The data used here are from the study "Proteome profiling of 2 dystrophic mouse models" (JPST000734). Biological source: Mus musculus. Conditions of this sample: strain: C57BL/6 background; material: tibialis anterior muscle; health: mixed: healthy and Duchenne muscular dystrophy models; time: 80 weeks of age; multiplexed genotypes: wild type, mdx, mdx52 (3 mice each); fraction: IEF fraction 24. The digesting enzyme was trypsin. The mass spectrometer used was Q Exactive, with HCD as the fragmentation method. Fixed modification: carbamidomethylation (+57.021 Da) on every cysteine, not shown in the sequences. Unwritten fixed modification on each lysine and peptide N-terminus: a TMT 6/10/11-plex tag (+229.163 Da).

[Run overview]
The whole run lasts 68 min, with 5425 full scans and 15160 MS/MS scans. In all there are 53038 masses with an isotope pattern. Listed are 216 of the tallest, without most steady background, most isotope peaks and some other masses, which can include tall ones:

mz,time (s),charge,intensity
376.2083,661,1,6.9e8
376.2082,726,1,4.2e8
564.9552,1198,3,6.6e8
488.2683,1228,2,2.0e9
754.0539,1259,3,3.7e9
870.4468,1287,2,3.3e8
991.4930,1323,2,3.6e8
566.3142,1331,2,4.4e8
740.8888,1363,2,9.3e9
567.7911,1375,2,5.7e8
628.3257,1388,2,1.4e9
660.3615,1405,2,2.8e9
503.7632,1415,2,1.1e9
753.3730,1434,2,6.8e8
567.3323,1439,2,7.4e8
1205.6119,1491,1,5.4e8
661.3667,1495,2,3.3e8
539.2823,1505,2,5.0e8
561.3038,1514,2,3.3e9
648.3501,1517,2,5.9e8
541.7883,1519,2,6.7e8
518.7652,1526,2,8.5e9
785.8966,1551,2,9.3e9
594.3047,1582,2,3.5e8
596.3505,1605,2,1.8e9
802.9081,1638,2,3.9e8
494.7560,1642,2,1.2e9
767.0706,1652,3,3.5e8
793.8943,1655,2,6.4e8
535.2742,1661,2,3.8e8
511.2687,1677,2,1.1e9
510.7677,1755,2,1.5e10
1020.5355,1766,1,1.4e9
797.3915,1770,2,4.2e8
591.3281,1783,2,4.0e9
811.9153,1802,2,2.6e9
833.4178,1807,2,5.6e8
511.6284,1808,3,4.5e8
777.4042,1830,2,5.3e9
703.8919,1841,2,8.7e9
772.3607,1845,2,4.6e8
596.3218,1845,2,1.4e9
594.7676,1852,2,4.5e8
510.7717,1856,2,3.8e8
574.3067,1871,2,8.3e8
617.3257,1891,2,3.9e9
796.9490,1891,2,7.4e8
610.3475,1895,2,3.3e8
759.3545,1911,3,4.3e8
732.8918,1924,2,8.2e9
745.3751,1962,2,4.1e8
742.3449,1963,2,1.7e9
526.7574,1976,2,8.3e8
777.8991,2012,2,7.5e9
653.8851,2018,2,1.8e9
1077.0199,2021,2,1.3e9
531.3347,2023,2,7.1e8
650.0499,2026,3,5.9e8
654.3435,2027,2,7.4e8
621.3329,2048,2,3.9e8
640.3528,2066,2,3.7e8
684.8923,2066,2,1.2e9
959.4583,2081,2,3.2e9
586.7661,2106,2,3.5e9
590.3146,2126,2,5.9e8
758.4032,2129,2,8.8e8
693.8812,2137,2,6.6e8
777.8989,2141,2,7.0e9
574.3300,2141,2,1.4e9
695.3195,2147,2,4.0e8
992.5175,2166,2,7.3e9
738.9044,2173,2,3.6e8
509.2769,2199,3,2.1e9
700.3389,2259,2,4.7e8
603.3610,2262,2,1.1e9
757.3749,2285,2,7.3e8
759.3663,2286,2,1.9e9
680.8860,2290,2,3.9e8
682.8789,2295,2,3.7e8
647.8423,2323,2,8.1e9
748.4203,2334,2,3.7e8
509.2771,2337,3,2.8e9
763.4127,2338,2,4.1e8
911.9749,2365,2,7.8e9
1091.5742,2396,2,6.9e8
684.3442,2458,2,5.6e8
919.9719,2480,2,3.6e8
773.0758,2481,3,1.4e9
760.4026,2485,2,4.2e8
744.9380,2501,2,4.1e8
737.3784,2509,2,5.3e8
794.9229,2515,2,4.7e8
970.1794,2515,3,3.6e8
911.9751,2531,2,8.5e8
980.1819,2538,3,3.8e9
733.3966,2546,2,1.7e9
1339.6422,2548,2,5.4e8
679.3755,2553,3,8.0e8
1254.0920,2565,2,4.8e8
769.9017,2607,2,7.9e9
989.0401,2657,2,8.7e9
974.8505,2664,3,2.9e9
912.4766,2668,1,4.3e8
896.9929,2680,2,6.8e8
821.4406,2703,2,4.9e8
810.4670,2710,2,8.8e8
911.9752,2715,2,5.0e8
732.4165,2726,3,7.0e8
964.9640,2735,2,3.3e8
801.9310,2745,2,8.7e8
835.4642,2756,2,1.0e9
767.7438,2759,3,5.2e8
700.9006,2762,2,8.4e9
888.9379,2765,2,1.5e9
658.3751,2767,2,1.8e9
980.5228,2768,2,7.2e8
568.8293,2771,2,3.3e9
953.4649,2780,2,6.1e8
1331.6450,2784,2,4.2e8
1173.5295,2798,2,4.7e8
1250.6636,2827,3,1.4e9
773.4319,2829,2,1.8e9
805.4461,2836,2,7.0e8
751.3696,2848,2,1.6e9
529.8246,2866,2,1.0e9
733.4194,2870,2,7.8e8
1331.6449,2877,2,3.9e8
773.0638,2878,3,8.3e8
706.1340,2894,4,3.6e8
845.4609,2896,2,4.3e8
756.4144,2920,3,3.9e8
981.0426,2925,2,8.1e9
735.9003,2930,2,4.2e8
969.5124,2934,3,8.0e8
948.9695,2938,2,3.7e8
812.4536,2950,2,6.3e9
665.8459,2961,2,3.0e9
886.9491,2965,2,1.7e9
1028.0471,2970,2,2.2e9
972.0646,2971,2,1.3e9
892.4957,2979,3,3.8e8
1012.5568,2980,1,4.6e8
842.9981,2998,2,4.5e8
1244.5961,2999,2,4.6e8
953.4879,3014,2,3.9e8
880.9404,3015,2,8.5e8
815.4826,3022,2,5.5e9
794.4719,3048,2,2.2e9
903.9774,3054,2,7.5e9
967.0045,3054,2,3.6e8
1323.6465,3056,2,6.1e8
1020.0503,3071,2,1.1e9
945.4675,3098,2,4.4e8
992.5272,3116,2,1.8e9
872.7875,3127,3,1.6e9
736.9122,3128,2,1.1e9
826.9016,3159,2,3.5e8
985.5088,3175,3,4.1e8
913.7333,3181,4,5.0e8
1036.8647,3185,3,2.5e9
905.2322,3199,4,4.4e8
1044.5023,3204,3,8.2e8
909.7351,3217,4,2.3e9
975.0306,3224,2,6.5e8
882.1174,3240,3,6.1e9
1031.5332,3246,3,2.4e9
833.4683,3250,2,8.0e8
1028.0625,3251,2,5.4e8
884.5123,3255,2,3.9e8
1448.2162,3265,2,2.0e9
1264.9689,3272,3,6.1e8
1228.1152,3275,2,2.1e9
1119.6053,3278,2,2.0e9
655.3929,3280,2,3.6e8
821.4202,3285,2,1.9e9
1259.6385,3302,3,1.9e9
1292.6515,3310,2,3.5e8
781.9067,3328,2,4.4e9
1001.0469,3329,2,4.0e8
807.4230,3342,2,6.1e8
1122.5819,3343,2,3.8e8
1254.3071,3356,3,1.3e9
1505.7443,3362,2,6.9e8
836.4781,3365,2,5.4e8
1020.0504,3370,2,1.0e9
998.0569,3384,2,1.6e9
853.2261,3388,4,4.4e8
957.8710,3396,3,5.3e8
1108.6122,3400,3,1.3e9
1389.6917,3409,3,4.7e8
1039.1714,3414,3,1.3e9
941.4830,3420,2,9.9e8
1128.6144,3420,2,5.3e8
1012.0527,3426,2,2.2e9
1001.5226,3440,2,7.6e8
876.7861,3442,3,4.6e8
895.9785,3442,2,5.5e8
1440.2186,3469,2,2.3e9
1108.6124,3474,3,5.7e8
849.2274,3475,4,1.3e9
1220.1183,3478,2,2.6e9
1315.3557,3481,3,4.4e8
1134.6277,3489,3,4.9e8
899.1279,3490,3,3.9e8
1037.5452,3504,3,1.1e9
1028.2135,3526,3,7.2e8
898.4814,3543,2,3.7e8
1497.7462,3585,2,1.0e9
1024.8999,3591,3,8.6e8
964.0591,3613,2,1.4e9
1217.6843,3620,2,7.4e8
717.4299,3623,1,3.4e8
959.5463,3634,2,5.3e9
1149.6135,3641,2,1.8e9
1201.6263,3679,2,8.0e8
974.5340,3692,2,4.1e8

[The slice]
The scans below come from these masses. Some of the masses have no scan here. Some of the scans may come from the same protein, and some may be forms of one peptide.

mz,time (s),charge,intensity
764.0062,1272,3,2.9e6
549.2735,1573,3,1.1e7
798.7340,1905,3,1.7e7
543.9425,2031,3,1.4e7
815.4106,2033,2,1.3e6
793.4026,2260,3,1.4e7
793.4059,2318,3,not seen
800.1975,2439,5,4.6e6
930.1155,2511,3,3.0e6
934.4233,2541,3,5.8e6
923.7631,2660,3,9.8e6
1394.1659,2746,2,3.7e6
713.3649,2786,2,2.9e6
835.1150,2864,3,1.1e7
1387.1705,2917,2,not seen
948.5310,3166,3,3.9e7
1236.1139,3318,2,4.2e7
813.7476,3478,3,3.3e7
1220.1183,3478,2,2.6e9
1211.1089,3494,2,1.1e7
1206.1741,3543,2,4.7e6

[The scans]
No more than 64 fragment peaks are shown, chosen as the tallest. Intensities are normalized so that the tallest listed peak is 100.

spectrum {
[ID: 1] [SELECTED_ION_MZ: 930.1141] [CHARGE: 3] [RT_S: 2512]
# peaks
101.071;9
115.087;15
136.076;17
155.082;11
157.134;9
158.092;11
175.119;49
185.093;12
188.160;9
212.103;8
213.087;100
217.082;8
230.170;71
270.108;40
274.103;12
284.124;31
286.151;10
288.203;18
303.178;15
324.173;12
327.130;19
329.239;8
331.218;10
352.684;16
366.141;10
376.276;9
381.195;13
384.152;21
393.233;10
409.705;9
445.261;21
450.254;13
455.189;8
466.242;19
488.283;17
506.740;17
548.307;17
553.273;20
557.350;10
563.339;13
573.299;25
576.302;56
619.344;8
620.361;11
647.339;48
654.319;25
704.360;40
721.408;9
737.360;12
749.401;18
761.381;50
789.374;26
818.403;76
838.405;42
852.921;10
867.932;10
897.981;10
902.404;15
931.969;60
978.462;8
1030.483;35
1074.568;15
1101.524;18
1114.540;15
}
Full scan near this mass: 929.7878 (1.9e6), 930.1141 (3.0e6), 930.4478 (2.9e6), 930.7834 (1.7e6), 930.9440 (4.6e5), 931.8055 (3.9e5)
Labelled peaks:
ion	m/z
y(1)	175.119
y(2)	303.178
y(3)	466.242
y(4)	553.273
y(5)	654.319
y(7)	902.404
b(1)	331.218
b(3)	445.261
b(4)	576.302
b(5)	647.339
b(6)	704.360
b(7)	761.381
b(8)	818.403
b(10)	1030.483
b(11)	1101.524
y(1)-NH3	158.092
y(2)-NH3	286.151
y(6)-CH4SO	737.360
y(7)-CH4SO	838.405
a(4)	548.307
a(5)	619.344
internal GGP	212.103
internal GPD	270.108
internal TDG	274.103
internal PDA	284.124
internal GGPD	327.130
immonium Q	101.071
immonium Y	136.076
cleaved tag	230.170
Peptide: TGGMAGGGPDALQ[+0.9840]TDGLRTM[+15.9949]TSYQR picked at isotope +1, moderate; alternatively TGGMAGGGPDALQTDGLRTM[+15.9949]TSYQR picked at isotope +2, very weak
Deamidation and a 13C precursor both add about 1 Da.
From: Synaptopodin-2 (Synpo2, Q91YE8)

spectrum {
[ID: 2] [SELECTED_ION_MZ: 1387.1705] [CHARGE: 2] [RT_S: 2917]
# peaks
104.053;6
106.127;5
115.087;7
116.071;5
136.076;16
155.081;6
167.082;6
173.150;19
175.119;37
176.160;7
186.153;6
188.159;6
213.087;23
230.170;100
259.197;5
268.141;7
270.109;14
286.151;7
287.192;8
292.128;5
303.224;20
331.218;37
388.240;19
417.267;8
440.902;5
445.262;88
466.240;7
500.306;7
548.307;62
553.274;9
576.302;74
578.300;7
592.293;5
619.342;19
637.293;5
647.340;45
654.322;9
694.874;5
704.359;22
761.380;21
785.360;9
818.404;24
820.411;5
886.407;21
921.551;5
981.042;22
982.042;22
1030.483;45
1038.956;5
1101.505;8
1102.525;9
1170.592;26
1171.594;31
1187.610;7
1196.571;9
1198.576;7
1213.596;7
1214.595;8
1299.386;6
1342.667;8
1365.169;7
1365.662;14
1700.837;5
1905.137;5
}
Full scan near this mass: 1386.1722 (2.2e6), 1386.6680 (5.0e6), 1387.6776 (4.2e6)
Labelled peaks:
ion	m/z
y(1)	175.119
y(3)	466.240
y(4)	553.274
y(5)	654.322
y(6)	785.360
y(7)	886.407
b(1)	331.218
b(2)	388.240
b(3)	445.262
b(4)	576.302
b(5)	647.340
b(6)	704.359
b(7)	761.380
b(8)	818.404
b(10)	1030.483
b(12)	1214.595
b(13)	1342.667
y(2)-NH3	286.151
y(5)-NH3	637.293
a(1)	303.224
a(3)	417.267
a(4)	548.307
a(5)	619.342
internal GP	155.081
internal PD	213.087
internal GPD	270.109
internal YQ	292.128
immonium M	104.053
immonium Y	136.076
cleaved tag	230.170
Peptide: TGGMAGGGPDALQTDGLRTMTSYQR picked at isotope +3, weak; alternatively TGGMAGGGPDALQ[+0.9840]TDGLRTMTSYQR picked at isotope +2, weak
Deamidation and a 13C precursor both add about 1 Da.
From: Synaptopodin-2 (Synpo2, Q91YE8)

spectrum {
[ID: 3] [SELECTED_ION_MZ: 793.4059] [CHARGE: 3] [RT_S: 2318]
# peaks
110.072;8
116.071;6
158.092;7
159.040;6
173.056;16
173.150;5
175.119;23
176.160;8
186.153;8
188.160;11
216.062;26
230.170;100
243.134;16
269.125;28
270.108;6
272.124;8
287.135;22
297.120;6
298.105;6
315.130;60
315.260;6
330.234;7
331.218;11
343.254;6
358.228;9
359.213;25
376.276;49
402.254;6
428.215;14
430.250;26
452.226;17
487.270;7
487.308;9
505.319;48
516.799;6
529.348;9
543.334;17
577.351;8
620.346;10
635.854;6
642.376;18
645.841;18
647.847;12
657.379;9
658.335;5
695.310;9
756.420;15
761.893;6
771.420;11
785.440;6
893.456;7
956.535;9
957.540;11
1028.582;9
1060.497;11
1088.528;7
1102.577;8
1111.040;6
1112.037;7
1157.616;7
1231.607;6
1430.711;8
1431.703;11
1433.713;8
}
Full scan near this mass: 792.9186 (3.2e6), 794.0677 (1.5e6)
Labelled peaks:
ion	m/z
y(1)	376.276
y(2)	505.319
y(3)	620.346
y(6) 2+	516.799
y(8) 2+	645.841
b(1)	359.213
b(2)	430.250
b(3)	543.334
b(4)	657.379
b(5)	785.440
b(8)	1088.528
y(2)-H2O	487.308
a(1)	331.218
a(2)	402.254
cleaved tag	230.170
Peptide: EAINQGMDEELE[+14.0157]RDEK, moderate; alternatively EAINQGMDE[+14.0157]ELERDEK, very weak; alternatively EAINQGMDEE[+14.0157]LERDEK, very weak; alternatively EAINQGMDEELER[+14.0157]DEK, very weak
Localization is not certain.
From: Pyruvate dehydrogenase E1 component subunit beta, mitochondrial (Pdhb, Q9D051)

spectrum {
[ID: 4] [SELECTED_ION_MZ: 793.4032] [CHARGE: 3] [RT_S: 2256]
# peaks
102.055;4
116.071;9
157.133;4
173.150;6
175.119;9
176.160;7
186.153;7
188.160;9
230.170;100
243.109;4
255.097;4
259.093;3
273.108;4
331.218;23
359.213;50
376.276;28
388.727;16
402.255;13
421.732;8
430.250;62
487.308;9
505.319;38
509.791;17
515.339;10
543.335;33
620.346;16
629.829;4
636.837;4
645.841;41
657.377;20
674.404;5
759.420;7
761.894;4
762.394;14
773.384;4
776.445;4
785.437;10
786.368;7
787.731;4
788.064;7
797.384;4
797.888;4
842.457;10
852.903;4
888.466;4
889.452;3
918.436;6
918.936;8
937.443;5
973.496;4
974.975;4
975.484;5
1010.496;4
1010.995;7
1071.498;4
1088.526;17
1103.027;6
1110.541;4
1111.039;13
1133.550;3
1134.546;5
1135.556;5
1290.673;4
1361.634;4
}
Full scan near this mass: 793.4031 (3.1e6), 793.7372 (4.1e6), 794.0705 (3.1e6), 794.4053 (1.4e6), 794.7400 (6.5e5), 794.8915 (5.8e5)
Labelled peaks:
ion	m/z
y(1)	376.276
y(2)	505.319
y(3)	620.346
y(4)	776.445
y(4) 2+	388.727
y(6) 2+	509.791
y(8)	1290.673
y(8) 2+	645.841
y(11) 2+	797.384
y(13) 2+	918.436
y(14) 2+	974.975
y(15) 2+	1010.496
b(1)	359.213
b(2)	430.250
b(3)	543.335
b(4)	657.377
b(5)	785.437
b(6)	842.457
b(7)	973.496
b(8)	1088.526
b(14) 2+	937.443
y(2)-H2O	487.308
y(4)-NH3	759.420
y(5)-NH3	888.466
y(8)-H2O 2+	636.837
y(12)-NH3 2+	852.903
b(8)-NH3	1071.498
a(1)	331.218
a(2)	402.255
a(3)	515.339
prec-NH3 3+	787.731
internal NQ	243.109
internal E[+14.0157]E-H2O	255.097
internal DE[+14.0157]	259.093
internal E[+14.0157]E	273.108
immonium E	102.055
cleaved tag	230.170
prec-NH3 3+ M+1	788.064
y(11) 2+ M+1	797.888
y(13) 2+ M+1	918.936
y(14) 2+ M+1	975.484
y(15) 2+ M+1	1010.995
Peptide: EAINQGMDE[+14.0157]ELERDEK, weak; alternatively EAINQGMDEE[+14.0157]LERDEK, weak
Localization is not certain.
From: Pyruvate dehydrogenase E1 component subunit beta, mitochondrial (Pdhb, Q9D051)

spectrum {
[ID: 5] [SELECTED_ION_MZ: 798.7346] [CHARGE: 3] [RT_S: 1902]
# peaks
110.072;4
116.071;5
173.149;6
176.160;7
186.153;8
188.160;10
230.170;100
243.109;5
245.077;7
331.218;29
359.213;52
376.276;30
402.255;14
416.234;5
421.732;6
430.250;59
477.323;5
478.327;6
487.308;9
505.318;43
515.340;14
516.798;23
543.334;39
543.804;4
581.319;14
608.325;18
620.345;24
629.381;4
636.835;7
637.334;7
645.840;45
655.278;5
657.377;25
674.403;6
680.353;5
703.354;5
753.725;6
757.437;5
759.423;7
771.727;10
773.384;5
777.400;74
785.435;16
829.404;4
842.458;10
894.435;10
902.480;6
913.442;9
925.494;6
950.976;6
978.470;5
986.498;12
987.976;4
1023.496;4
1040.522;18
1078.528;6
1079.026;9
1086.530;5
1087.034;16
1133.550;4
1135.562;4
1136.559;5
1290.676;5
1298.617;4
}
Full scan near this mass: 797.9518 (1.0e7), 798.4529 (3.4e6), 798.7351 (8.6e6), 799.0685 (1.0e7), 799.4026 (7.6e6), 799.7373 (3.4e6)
Labelled peaks:
ion	m/z
y(1)	376.276
y(2)	505.318
y(3)	620.345
y(6) 2+	516.798
y(7) 2+	581.319
y(8)	1290.676
y(8) 2+	645.840
y(9) 2+	703.354
b(1)	359.213
b(2)	430.250
b(3)	543.334
b(4)	657.377
b(5)	785.435
b(6)	842.458
y(2)-H2O	487.308
y(4)-NH3	759.423
y(5)-NH3	902.480
y(8)-H2O 2+	636.835
y(8)-NH3 2+	637.334
b(7)-CH4SO	925.494
b(8)-CH4SO	1040.522
a(1)	331.218
a(2)	402.255
a(3)	515.340
a(4)	629.381
a(5)	757.437
prec-CH4SO 3+	777.400
internal NQ	243.109
internal DE	245.077
cleaved tag	230.170
Peptide: EAINQGM[+15.9949]DEELE[+14.0157]RDEK, strong
From: Pyruvate dehydrogenase E1 component subunit beta, mitochondrial (Pdhb, Q9D051)

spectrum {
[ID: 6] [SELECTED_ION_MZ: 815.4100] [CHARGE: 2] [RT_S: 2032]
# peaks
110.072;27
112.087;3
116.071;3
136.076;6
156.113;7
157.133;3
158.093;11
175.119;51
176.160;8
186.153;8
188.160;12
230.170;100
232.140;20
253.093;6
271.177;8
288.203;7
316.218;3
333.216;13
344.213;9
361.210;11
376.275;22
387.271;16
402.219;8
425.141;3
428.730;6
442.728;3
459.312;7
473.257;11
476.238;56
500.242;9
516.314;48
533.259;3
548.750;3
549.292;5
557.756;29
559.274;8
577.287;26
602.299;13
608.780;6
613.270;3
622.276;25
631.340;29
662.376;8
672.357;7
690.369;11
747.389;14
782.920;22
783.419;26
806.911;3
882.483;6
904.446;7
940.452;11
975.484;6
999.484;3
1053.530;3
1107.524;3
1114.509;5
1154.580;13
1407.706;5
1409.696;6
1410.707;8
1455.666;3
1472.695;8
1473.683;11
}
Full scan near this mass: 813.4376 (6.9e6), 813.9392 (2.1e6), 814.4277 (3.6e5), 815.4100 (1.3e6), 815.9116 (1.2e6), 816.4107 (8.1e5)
Labelled peaks:
ion	m/z
y(1)	175.119
y(2)	288.203
y(3)	387.271
y(4)	516.314
y(5)	631.340
y(8)	940.452
y(9)	1053.530
y(10)	1154.580
b(1)	361.210
b(2)	476.238
b(3)	577.287
b(4)	690.369
b(5)	747.389
b(6) 2+	442.728
b(7)	999.484
b(7) 2+	500.242
b(8)	1114.509
b(8) 2+	557.756
b(9) 2+	622.276
y(1)-NH3	158.093
y(2)-NH3	271.177
b(3)-H2O	559.274
b(4)-H2O	672.357
b(8)-H2O 2+	548.750
b(9)-H2O 2+	613.270
a(1)	333.216
a(3)	549.292
a(4)	662.376
internal HD	253.093
internal GHDD	425.141
immonium H	110.072
immonium R-NH3	112.087
cleaved tag	230.170
Peptide: MDTIGHDDEVIR, very strong
From: Ubiquitin carboxyl-terminal hydrolase 9X (Usp9x, P70398)

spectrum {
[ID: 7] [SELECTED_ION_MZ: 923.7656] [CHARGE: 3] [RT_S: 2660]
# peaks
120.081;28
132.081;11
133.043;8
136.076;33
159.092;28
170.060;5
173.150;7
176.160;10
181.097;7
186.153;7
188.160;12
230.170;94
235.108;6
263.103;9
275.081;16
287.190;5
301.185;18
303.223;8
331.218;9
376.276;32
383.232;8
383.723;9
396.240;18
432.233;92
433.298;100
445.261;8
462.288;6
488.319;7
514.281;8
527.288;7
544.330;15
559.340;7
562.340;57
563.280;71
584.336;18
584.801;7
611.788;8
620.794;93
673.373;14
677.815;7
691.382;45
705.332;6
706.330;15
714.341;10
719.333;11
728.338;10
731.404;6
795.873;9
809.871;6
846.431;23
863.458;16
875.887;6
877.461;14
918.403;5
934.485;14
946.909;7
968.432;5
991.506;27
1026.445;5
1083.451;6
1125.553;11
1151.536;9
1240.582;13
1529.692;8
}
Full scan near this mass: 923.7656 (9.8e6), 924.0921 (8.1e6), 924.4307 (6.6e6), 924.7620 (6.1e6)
Labelled peaks:
ion	m/z
y(1)	376.276
y(2)	433.298
y(3)	562.340
y(4)	691.382
y(5)	877.461
y(6)	934.485
y(7)	991.506
y(8)	1151.536
y(12)	1529.692
b(1)	331.218
b(3)	445.261
b(4) 2+	301.185
b(6)	863.458
b(6) 2+	432.233
b(8)	1125.553
b(8) 2+	563.280
b(9)	1240.582
b(9) 2+	620.794
b(11) 2+	677.815
b(12) 2+	728.338
b(13) 2+	809.871
b(15) 2+	918.403
b(16) 2+	946.909
y(3)-H2O	544.330
y(4)-H2O	673.373
b(4)-NH3	584.336
b(5)-NH3	731.404
b(6)-NH3	846.431
b(9)-H2O 2+	611.788
b(12)-H2O 2+	719.333
a(1)	303.223
internal FD-CO	235.108
internal FD	263.103
internal CGG	275.081
immonium F	120.081
immonium C(cam)	133.043
immonium Y	136.076
immonium W	159.092
cleaved tag	230.170
Peptide: TGGRFDFDDGGTYCGGWEEGK, strong
From: Junctophilin-1 (Jph1, Q9ET80)

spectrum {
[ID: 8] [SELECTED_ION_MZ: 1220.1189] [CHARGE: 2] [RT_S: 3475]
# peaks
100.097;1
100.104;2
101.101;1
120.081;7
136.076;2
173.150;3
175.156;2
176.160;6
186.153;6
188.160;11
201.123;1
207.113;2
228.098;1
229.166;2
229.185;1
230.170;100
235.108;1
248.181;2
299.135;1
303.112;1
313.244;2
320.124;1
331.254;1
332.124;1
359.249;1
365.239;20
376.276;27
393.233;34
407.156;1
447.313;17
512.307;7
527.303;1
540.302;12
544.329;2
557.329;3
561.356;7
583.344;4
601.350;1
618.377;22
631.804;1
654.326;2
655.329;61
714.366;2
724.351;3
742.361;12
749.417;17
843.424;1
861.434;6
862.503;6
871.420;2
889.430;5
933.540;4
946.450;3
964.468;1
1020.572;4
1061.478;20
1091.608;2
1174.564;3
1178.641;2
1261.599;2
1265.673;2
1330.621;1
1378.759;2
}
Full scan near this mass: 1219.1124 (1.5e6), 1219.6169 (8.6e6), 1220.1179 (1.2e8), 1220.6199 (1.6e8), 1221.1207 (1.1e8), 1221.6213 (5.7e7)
Labelled peaks:
ion	m/z
y(1)	376.276
y(2)	447.313
y(3)	561.356
y(4)	618.377
y(5)	749.417
y(6)	862.503
y(7)	933.540
y(8)	1020.572
y(9)	1091.608
y(10)	1178.641
y(11)	1265.673
y(12)	1378.759
b(1)	393.233
b(2)	540.302
b(3)	655.329
b(4)	742.361
b(5)	889.430
b(6)	946.450
b(7)	1061.478
b(8)	1174.564
b(9)	1261.599
y(1)-NH3	359.249
y(3)-NH3	544.329
y(4)-NH3	601.350
b(4)-H2O	724.351
b(5)-H2O	871.420
b(10)-H2O	1330.621
a(1)	365.239
a(2)	512.307
a(4)	714.366
a(5)	861.434
internal LS	201.123
internal SF-CO	207.113
internal SF	235.108
internal MGN	303.112
internal FGD	320.124
internal DSFG	407.156
immonium F	120.081
immonium Y	136.076
cleaved tag	230.170
Peptide: YFDSFGDLSSASAIMGNAK, very strong
From: Hemoglobin subunit beta-1 (Hbb-b1, P02088) (or a close relative)

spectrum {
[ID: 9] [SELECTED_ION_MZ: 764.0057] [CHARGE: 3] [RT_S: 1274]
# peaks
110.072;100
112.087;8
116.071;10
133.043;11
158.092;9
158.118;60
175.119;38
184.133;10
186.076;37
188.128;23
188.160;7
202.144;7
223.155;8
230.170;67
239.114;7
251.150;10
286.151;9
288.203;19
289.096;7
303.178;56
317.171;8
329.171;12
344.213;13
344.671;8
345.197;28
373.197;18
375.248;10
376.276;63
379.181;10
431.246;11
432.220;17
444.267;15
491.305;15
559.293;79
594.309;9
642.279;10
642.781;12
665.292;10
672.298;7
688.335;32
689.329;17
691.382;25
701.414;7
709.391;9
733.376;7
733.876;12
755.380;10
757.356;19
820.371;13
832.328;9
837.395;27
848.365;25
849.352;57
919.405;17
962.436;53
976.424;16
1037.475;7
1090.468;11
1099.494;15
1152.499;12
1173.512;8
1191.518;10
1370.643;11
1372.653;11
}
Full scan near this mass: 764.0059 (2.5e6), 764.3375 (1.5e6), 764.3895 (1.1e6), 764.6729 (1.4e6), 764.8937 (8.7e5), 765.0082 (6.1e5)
Labelled peaks:
ion	m/z
y(1)	175.119
y(2)	303.178
y(3)	432.220
y(6)	849.352
y(7)	962.436
y(8)	1099.494
b(1)	345.197
b(2)	444.267
b(3)	559.293
b(4)	688.335
b(5)	848.365
b(6)	919.405
b(7)	976.424
b(8)	1090.468
b(9)	1191.518
y(1)-NH3	158.092
y(2)-NH3	286.151
y(5)-NH3	672.298
y(6)-NH3	832.328
b(9)-H2O	1173.512
a(5)	820.371
internal HL-CO	223.155
internal TH	239.114
internal HL	251.150
internal CQ	289.096
immonium H	110.072
immonium R-NH3	112.087
immonium C(cam)	133.043
cleaved tag	230.170
Peptide: DVDECAGNTHLCQEEQR, very strong
From: Hemicentin-2 (Hmcn2, A2AJ76)
Apparently also in the isolation window: NSYQDAEDK (2+), giving y(1) 376.276, b(2) 431.246, y(2) 491.305, b(3) 594.309, y(4) 691.382, b(5) 837.395, b(7) 1037.475, b(8) 1152.499

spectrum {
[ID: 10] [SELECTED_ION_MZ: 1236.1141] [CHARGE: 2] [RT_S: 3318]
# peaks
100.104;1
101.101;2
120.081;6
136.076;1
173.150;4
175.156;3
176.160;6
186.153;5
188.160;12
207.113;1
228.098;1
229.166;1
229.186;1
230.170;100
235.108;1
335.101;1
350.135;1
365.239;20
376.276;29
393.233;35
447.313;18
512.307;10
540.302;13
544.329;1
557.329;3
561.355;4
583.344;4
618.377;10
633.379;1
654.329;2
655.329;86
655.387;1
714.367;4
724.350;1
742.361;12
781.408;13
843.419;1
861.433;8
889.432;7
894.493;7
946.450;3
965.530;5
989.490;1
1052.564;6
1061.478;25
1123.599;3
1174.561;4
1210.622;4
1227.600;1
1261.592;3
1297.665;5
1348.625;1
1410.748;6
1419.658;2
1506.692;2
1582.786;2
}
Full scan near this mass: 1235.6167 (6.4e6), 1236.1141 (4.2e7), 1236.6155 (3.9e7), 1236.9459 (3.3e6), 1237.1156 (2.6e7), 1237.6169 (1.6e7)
Against scan 8, the neutral mass is about 31.99 Da heavier. Shared peaks include scan 8's b(6), b(7), b(8), b(9), y(1), y(2), y(3) and y(4). Moved by the same mass: scan 8's y(5) to 781.408, y(6) to 894.493, y(7) to 965.530, y(8) to 1052.564, y(9) to 1123.599.
Labelled peaks:
ion	m/z
y(1)	376.276
y(2)	447.313
y(3)	561.355
y(4)	618.377
y(5)	781.408
y(6)	894.493
y(7)	965.530
y(8)	1052.564
y(9)	1123.599
y(10)	1210.622
y(11)	1297.665
y(12)	1410.748
y(14)	1582.786
b(1)	393.233
b(2)	540.302
b(3)	655.329
b(4)	742.361
b(5)	889.432
b(6)	946.450
b(7)	1061.478
b(8)	1174.561
b(9)	1261.592
b(10)	1348.625
b(11)	1419.658
b(12)	1506.692
y(3)-NH3	544.329
b(4)-H2O	724.350
a(1)	365.239
a(2)	512.307
a(4)	714.367
a(5)	861.433
prec-NH3 2+	1227.600
internal SF-CO	207.113
internal SF	235.108
internal M[+31.9898]GN	335.101
internal FDS	350.135
immonium F	120.081
immonium Y	136.076
cleaved tag	230.170
Peptide: YFDSFGDLSSASAIM[+31.9898]GNAK, strong
From: Hemoglobin subunit beta-1 (Hbb-b1, P02088) (or a close relative)

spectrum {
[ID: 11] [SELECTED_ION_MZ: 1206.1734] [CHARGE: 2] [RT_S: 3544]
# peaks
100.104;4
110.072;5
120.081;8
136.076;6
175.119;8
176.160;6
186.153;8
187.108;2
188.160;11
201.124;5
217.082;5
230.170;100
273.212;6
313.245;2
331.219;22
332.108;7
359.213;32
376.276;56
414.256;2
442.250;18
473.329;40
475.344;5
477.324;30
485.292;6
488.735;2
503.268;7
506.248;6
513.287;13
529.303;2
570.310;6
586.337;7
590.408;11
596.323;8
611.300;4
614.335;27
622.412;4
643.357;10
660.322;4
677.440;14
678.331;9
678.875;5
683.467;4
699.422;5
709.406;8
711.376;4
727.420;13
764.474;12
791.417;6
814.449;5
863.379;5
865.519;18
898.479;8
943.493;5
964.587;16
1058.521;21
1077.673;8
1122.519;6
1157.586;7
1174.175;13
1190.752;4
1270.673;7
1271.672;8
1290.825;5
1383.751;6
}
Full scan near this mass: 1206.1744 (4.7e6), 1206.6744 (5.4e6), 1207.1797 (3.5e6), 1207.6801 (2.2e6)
Labelled peaks:
ion	m/z
y(1)	376.276
y(2)	477.324
y(3)	590.408
y(4)	677.440
y(5)	764.474
y(6)	865.519
y(7)	964.587
y(8)	1077.673
y(9)	1190.752
b(1)	359.213
b(2)	506.248
b(4)	678.331
b(5)	791.417
b(8)	1122.519
b(2)-CH4SO	442.250
b(3)-CH4SO	513.287
b(4)-CH4SO	614.335
b(4)-H2O	660.322
b(5)-CH4SO	727.420
b(6)-CH4SO	814.449
b(7)-CH4SO	943.493
b(8)-CH4SO	1058.521
b(9)-CH4SO	1157.586
b(10)-CH4SO	1270.673
b(11)-CH4SO	1383.751
a(1)	331.219
prec-CH4SO 2+	1174.175
internal SED	332.108
cleaved tag	230.170
b(10)-CH4SO M+1	1271.672
Peptide: EM[+15.9949]ATISEDVIIVTSSLTK, very strong
From: Coatomer subunit gamma-2 (Copg2, Q9QXK3)

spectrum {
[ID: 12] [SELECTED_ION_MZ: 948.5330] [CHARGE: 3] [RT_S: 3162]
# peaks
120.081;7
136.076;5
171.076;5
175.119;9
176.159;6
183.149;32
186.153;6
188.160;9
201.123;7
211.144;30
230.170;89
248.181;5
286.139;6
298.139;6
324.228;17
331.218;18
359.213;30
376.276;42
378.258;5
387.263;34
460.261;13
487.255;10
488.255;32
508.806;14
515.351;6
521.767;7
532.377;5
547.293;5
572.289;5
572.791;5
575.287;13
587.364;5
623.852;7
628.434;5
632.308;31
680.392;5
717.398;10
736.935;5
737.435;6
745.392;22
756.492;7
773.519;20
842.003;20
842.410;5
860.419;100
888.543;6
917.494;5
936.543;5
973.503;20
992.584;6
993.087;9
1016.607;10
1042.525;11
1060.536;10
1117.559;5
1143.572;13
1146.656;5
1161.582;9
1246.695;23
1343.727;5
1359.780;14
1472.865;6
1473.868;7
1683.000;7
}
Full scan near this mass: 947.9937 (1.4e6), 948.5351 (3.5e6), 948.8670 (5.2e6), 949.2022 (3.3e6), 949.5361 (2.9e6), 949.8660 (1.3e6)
Labelled peaks:
ion	m/z
y(1)	376.276
y(2)	532.377
y(4)	773.519
y(4) 2+	387.263
y(5)	888.543
y(6)	1016.607
y(6) 2+	508.806
y(8)	1246.695
y(8) 2+	623.852
y(9)	1359.780
y(9) 2+	680.392
y(10)	1472.865
y(10) 2+	736.935
y(12)	1683.000
y(12) 2+	842.003
y(15) 2+	992.584
b(1)	359.213
b(2)	488.255
b(3)	575.287
b(4)	632.308
b(5)	745.392
b(6)	860.419
b(7)	973.503
b(8)	1060.536
b(9)	1161.582
y(2)-NH3	515.351
y(3)-NH3	628.434
y(4)-NH3	756.492
b(6)-H2O	842.410
b(8)-H2O	1042.525
b(9)-H2O	1143.572
a(1)	331.218
a(2)	460.261
a(3)	547.293
a(5)	717.398
internal PI-CO	183.149
internal LS	201.123
internal PI	211.144
internal GLD	286.139
internal PIL	324.228
cleaved tag	230.170
y(10) 2+ M+1	737.435
y(15) 2+ M+1	993.087
y(10) M+1	1473.868
Peptide: EESGLDLSTPILITEQDQIRK, very strong
From: PGC-1 and ERR-induced regulator in muscle protein 1 (Perm1, Q149B8)

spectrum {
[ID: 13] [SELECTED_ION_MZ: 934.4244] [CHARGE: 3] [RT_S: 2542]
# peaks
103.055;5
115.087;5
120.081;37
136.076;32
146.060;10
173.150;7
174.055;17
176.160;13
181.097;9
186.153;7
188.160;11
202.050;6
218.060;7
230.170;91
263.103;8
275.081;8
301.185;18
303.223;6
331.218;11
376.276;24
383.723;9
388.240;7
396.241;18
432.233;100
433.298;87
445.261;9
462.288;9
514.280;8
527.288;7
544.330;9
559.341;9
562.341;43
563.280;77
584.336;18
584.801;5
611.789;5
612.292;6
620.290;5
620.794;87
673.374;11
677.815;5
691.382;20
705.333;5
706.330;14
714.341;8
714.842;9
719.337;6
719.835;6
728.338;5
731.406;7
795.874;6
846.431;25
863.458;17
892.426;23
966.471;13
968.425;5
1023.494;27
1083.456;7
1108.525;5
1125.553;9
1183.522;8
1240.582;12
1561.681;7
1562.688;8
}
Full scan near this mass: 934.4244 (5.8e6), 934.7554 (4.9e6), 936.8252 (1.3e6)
Relative to scan 7, this peptide measures about 31.98 Da heavier. Shared peaks include scan 7's b(9), b(9) 2+, b(11) 2+, b(12) 2+, y(1), y(2), y(3) and y(4). Shifted by that mass: scan 7's y(6) to 966.471, y(7) to 1023.494, y(8) to 1183.522, y(12) to 1561.681.
Labelled peaks:
ion	m/z
y(1)	376.276
y(2)	433.298
y(3)	562.341
y(4)	691.382
y(6)	966.471
y(7)	1023.494
y(8)	1183.522
y(12)	1561.681
b(1)	331.218
b(2)	388.240
b(3)	445.261
b(4) 2+	301.185
b(6)	863.458
b(6) 2+	432.233
b(8)	1125.553
b(8) 2+	563.280
b(9)	1240.582
b(9) 2+	620.794
b(11) 2+	677.815
b(12) 2+	728.338
y(3)-H2O	544.330
y(4)-H2O	673.374
y(5)-NH3	892.426
b(4)-NH3	584.336
b(5)-NH3	731.406
b(6)-NH3	846.431
b(8)-NH3	1108.525
b(9)-H2O 2+	611.789
b(12)-H2O 2+	719.337
a(1)	303.223
internal CG	218.060
internal FD	263.103
internal CGG	275.081
immonium F	120.081
immonium Y	136.076
cleaved tag	230.170
b(9)-H2O 2+ M+1	612.292
b(12)-H2O 2+ M+1	719.835
y(12) M+1	1562.688
Peptide: TGGRFDFDDGGTYCGGW[+31.9898]EEGK, strong
From: Junctophilin-1 (Jph1, Q9ET80)

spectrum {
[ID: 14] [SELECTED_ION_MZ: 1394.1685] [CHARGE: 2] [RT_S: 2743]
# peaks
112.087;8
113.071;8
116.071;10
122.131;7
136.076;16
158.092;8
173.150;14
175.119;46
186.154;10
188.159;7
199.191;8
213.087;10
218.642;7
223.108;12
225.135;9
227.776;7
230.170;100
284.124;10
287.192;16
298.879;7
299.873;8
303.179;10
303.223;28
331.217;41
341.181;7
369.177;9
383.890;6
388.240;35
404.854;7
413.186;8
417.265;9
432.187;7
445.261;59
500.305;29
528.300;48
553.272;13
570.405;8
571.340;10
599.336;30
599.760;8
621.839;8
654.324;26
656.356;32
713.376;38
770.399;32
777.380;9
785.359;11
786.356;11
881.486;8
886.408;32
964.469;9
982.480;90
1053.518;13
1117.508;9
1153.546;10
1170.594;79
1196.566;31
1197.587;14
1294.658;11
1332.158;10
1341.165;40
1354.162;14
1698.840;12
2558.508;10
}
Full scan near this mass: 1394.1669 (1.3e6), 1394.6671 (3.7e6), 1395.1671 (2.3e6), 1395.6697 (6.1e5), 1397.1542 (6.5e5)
Labelled peaks:
ion	m/z
y(1)	175.119
y(2)	303.179
y(4)	553.272
y(5)	654.324
y(6)	785.359
y(7)	886.408
b(1)	331.217
b(2)	388.240
b(3)	445.261
b(7)	777.380
b(11)	1117.508
y(1)-NH3	158.092
b(4)-CH4SO	528.300
b(5)-CH4SO	599.336
b(6)-CH4SO	656.356
b(7)-CH4SO	713.376
b(8)-CH4SO	770.399
b(10)-CH4SO	982.480
b(11)-CH4SO	1053.518
a(1)	303.223
a(3)	417.265
internal PDA	284.124
immonium R-NH3	112.087
immonium Y	136.076
cleaved tag	230.170
Peptide: TGGM[+15.9949]AGGGPDALQ[+0.9840]TDGLRTMTSYQR, moderate; alternatively TGGM[+15.9949]AGGGPDALQTDGLRTMTSYQR picked at isotope +1, very weak
Deamidation and a 13C precursor both add about 1 Da.
From: Synaptopodin-2 (Synpo2, Q91YE8)

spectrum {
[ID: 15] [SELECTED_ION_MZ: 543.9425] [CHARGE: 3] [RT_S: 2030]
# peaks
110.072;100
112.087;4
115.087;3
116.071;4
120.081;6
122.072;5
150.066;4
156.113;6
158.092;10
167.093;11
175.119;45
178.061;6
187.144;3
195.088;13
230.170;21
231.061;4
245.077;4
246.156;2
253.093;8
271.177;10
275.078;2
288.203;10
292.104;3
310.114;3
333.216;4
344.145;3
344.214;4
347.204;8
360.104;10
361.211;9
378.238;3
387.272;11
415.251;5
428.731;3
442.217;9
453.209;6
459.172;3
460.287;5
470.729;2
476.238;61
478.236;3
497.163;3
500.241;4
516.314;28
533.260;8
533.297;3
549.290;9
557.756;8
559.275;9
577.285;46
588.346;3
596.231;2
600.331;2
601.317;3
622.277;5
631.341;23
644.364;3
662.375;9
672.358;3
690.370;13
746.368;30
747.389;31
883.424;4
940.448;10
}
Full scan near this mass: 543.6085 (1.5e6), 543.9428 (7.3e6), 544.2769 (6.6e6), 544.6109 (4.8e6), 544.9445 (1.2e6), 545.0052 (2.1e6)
The same neutral mass as scan 6, at another charge and at about the same time. Shared peaks include that scan's b(8) 2+, b(9) 2+, y(1), y(2), y(3), y(4), y(5) and y(8).
Labelled peaks:
ion	m/z
y(1)	175.119
y(2)	288.203
y(3)	387.272
y(4)	516.314
y(5)	631.341
y(6)	746.368
y(7)	883.424
y(7) 2+	442.217
y(8)	940.448
y(8) 2+	470.729
b(1)	361.211
b(2)	476.238
b(3)	577.285
b(4)	690.370
b(5)	747.389
b(7) 2+	500.241
b(8) 2+	557.756
b(9) 2+	622.277
y(1)-NH3	158.092
y(2)-NH3	271.177
b(3)-H2O	559.275
b(4)-H2O	672.358
a(1)	333.216
a(3)	549.290
a(4)	662.375
internal GH-CO	167.093
internal GH	195.088
internal DD	231.061
internal DE	245.077
internal HD	253.093
internal GHD	310.114
internal DEV	344.145
internal DDE	360.104
internal DDEV	459.172
internal HDDE	497.163
immonium H	110.072
immonium R-NH3	112.087
cleaved tag	230.170
Peptide: MDTIGHDDEVIR, very strong
From: Ubiquitin carboxyl-terminal hydrolase 9X (Usp9x, P70398)

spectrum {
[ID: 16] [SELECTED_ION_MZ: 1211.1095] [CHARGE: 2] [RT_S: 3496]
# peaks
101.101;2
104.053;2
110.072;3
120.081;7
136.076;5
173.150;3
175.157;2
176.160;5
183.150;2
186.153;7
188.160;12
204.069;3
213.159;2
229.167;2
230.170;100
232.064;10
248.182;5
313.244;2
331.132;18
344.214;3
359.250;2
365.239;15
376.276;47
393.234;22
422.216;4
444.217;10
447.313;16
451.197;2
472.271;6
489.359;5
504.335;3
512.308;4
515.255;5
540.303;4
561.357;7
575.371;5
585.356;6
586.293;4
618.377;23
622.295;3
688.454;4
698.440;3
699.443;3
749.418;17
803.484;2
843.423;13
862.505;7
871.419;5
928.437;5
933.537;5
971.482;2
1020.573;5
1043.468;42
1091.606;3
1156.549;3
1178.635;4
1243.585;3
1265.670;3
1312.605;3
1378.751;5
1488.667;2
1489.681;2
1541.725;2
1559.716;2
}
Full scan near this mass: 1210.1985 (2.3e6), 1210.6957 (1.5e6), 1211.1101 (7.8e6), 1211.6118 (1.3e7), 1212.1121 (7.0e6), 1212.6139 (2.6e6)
Compared with scan 8, the neutral mass is about 18.02 Da lighter. Shared peaks include that scan's y(5), y(6), y(7), y(8), y(9), y(10), y(11) and y(12). Shifted by that mass: that scan's b(5) to 871.419, b(6) to 928.437, b(7) to 1043.468, b(8) to 1156.549, b(9) to 1243.585.
Labelled peaks:
ion	m/z
y(1)	376.276
y(2)	447.313
y(3)	561.357
y(4)	618.377
y(5)	749.418
y(6)	862.505
y(7)	933.537
y(8)	1020.573
y(9)	1091.606
y(10)	1178.635
y(11)	1265.670
y(12)	1378.751
b(1)	393.234
b(2)	540.303
b(5)	871.419
b(6)	928.437
b(7)	1043.468
b(8)	1156.549
b(9)	1243.585
b(13)	1559.716
y(1)-NH3	359.250
b(10)-H2O	1312.605
b(13)-H2O	1541.725
a(1)	365.239
a(2)	512.308
a(5)	843.423
immonium M	104.053
immonium F	120.081
immonium Y	136.076
cleaved tag	230.170
Peptide: YFD[-18.0106]SFGDLSSASAIMGNAK, moderate; alternatively YFDS[-18.0106]FGDLSSASAIMGNAK, very weak
Localization is not certain.
From: Hemoglobin subunit beta-1 (Hbb-b1, P02088) (or a close relative)

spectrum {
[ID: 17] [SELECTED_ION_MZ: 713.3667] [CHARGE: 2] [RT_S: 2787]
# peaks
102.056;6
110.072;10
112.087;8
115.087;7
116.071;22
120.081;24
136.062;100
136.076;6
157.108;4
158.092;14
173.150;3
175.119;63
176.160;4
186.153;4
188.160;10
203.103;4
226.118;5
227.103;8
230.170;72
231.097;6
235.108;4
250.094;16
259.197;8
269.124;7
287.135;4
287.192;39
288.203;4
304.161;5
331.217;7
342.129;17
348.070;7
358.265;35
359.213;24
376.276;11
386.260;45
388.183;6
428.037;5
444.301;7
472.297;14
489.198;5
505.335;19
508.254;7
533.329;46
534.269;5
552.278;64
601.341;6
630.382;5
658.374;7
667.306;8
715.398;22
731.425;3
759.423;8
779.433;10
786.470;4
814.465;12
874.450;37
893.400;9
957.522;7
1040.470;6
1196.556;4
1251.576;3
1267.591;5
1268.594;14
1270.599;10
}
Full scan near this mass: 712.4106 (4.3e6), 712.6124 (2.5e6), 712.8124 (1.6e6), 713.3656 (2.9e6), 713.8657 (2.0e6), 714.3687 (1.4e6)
Labelled peaks:
ion	m/z
y(1)	175.119
y(2)	304.161
y(4)	552.278
y(5)	667.306
y(7)	893.400
y(8)	1040.470
b(1)	287.192
b(2)	386.260
b(3)	533.329
b(4)	630.382
b(5)	759.423
b(6)	874.450
y(1)-H2O	157.108
y(1)-NH3	158.092
y(2)-NH3	287.135
y(3)-NH3	388.183
y(4)-H2O	534.269
a(1)	259.197
a(2)	358.265
a(3)	505.335
a(5)	731.425
internal TE-CO	203.103
internal PE	227.103
internal TE	231.097
internal PEN[+0.9840]	342.129
internal FPEN[+0.9840]	489.198
immonium E	102.056
immonium R-NH3	112.087
immonium F	120.081
cleaved tag	230.170
Peptide: GVFPEN[+0.9840]FTER, very strong
From: Myc box-dependent-interacting protein 1 (Bin1, O08539)

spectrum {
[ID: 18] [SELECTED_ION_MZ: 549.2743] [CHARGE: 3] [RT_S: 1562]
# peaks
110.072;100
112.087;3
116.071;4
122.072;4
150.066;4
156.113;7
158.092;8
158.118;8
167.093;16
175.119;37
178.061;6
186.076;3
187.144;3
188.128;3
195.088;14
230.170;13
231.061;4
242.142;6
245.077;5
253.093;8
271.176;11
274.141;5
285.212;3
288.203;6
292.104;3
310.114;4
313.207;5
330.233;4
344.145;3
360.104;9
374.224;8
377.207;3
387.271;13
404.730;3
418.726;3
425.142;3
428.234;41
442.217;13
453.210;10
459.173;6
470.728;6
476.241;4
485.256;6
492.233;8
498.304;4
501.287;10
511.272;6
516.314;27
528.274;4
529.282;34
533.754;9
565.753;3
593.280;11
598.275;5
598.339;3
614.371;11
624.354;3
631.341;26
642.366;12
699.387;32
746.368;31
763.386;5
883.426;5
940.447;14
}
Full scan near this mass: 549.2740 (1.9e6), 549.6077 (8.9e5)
Relative to scan 15, this peptide measures about 16.00 Da heavier. The peaks in common include that scan's y(3), y(4), y(5), y(6), y(7), y(7) 2+, y(8) and y(8) 2+. Moved by the same mass, divided by the ion's charge: that scan's b(1) to 377.207, b(2) to 492.233, b(3) to 593.280, b(5) to 763.386, b(8) 2+ to 565.753.
Labelled peaks:
ion	m/z
y(1)	175.119
y(2)	288.203
y(3)	387.271
y(4)	516.314
y(5)	631.341
y(6)	746.368
y(7)	883.426
y(7) 2+	442.217
y(8)	940.447
y(8) 2+	470.728
b(1)	377.207
b(2)	492.233
b(3)	593.280
b(5)	763.386
b(8) 2+	565.753
y(1)-NH3	158.092
y(2)-NH3	271.176
y(4)-H2O	498.304
b(2)-CH4SO	428.234
b(3)-CH4SO	529.282
b(4)-CH4SO	642.366
b(5)-CH4SO	699.387
internal GH-CO	167.093
internal GH	195.088
internal DD	231.061
internal DE	245.077
internal HD	253.093
internal GHD	310.114
internal DEV	344.145
internal DDE	360.104
internal GHDD	425.142
internal DDEV	459.173
immonium H	110.072
immonium R-NH3	112.087
cleaved tag	230.170
Peptide: M[+15.9949]DTIGHDDEVIR, very strong
From: Ubiquitin carboxyl-terminal hydrolase 9X (Usp9x, P70398)

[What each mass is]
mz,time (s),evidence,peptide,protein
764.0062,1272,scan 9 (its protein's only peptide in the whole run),DVDECAGNTHLCQEEQR,Hmcn2 (rests on one peptide)
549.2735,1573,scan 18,M[+15.9949]DTIGHDDEVIR,Usp9x
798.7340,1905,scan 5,EAINQGM[+15.9949]DEELE[+14.0157]RDEK,Pdhb
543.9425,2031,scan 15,MDTIGHDDEVIR,Usp9x
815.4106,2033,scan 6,MDTIGHDDEVIR,Usp9x
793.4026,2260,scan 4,EAINQGMDE[+14.0157]ELERDEK (site uncertain),Pdhb
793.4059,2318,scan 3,EAINQGMDEELE[+14.0157]RDEK (site uncertain),Pdhb
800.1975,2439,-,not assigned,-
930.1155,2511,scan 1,TGGMAGGGPDALQ[+0.9840]TDGLRTM[+15.9949]TSYQR picked at isotope +1 (uncertain),Synpo2
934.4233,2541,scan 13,TGGRFDFDDGGTYCGGW[+31.9898]EEGK,Jph1
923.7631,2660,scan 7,TGGRFDFDDGGTYCGGWEEGK,Jph1
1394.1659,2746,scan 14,TGGM[+15.9949]AGGGPDALQ[+0.9840]TDGLRTMTSYQR (uncertain),Synpo2
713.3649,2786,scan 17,GVFPEN[+0.9840]FTER,Bin1
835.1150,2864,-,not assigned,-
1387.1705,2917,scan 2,TGGMAGGGPDALQTDGLRTMTSYQR picked at isotope +3 (uncertain),Synpo2
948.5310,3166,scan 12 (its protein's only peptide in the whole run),EESGLDLSTPILITEQDQIRK,Perm1 (rests on one peptide)
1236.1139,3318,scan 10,YFDSFGDLSSASAIM[+31.9898]GNAK,Hbb-b1 (or a close relative)
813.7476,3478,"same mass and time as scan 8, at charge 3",YFDSFGDLSSASAIMGNAK,Hbb-b1 (or a close relative)
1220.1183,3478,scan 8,YFDSFGDLSSASAIMGNAK,Hbb-b1 (or a close relative)
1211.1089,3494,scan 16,YFD[-18.0106]SFGDLSSASAIMGNAK (site uncertain),Hbb-b1 (or a close relative)
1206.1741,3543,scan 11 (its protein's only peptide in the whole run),EM[+15.9949]ATISEDVIIVTSSLTK,Copg2 (rests on one peptide)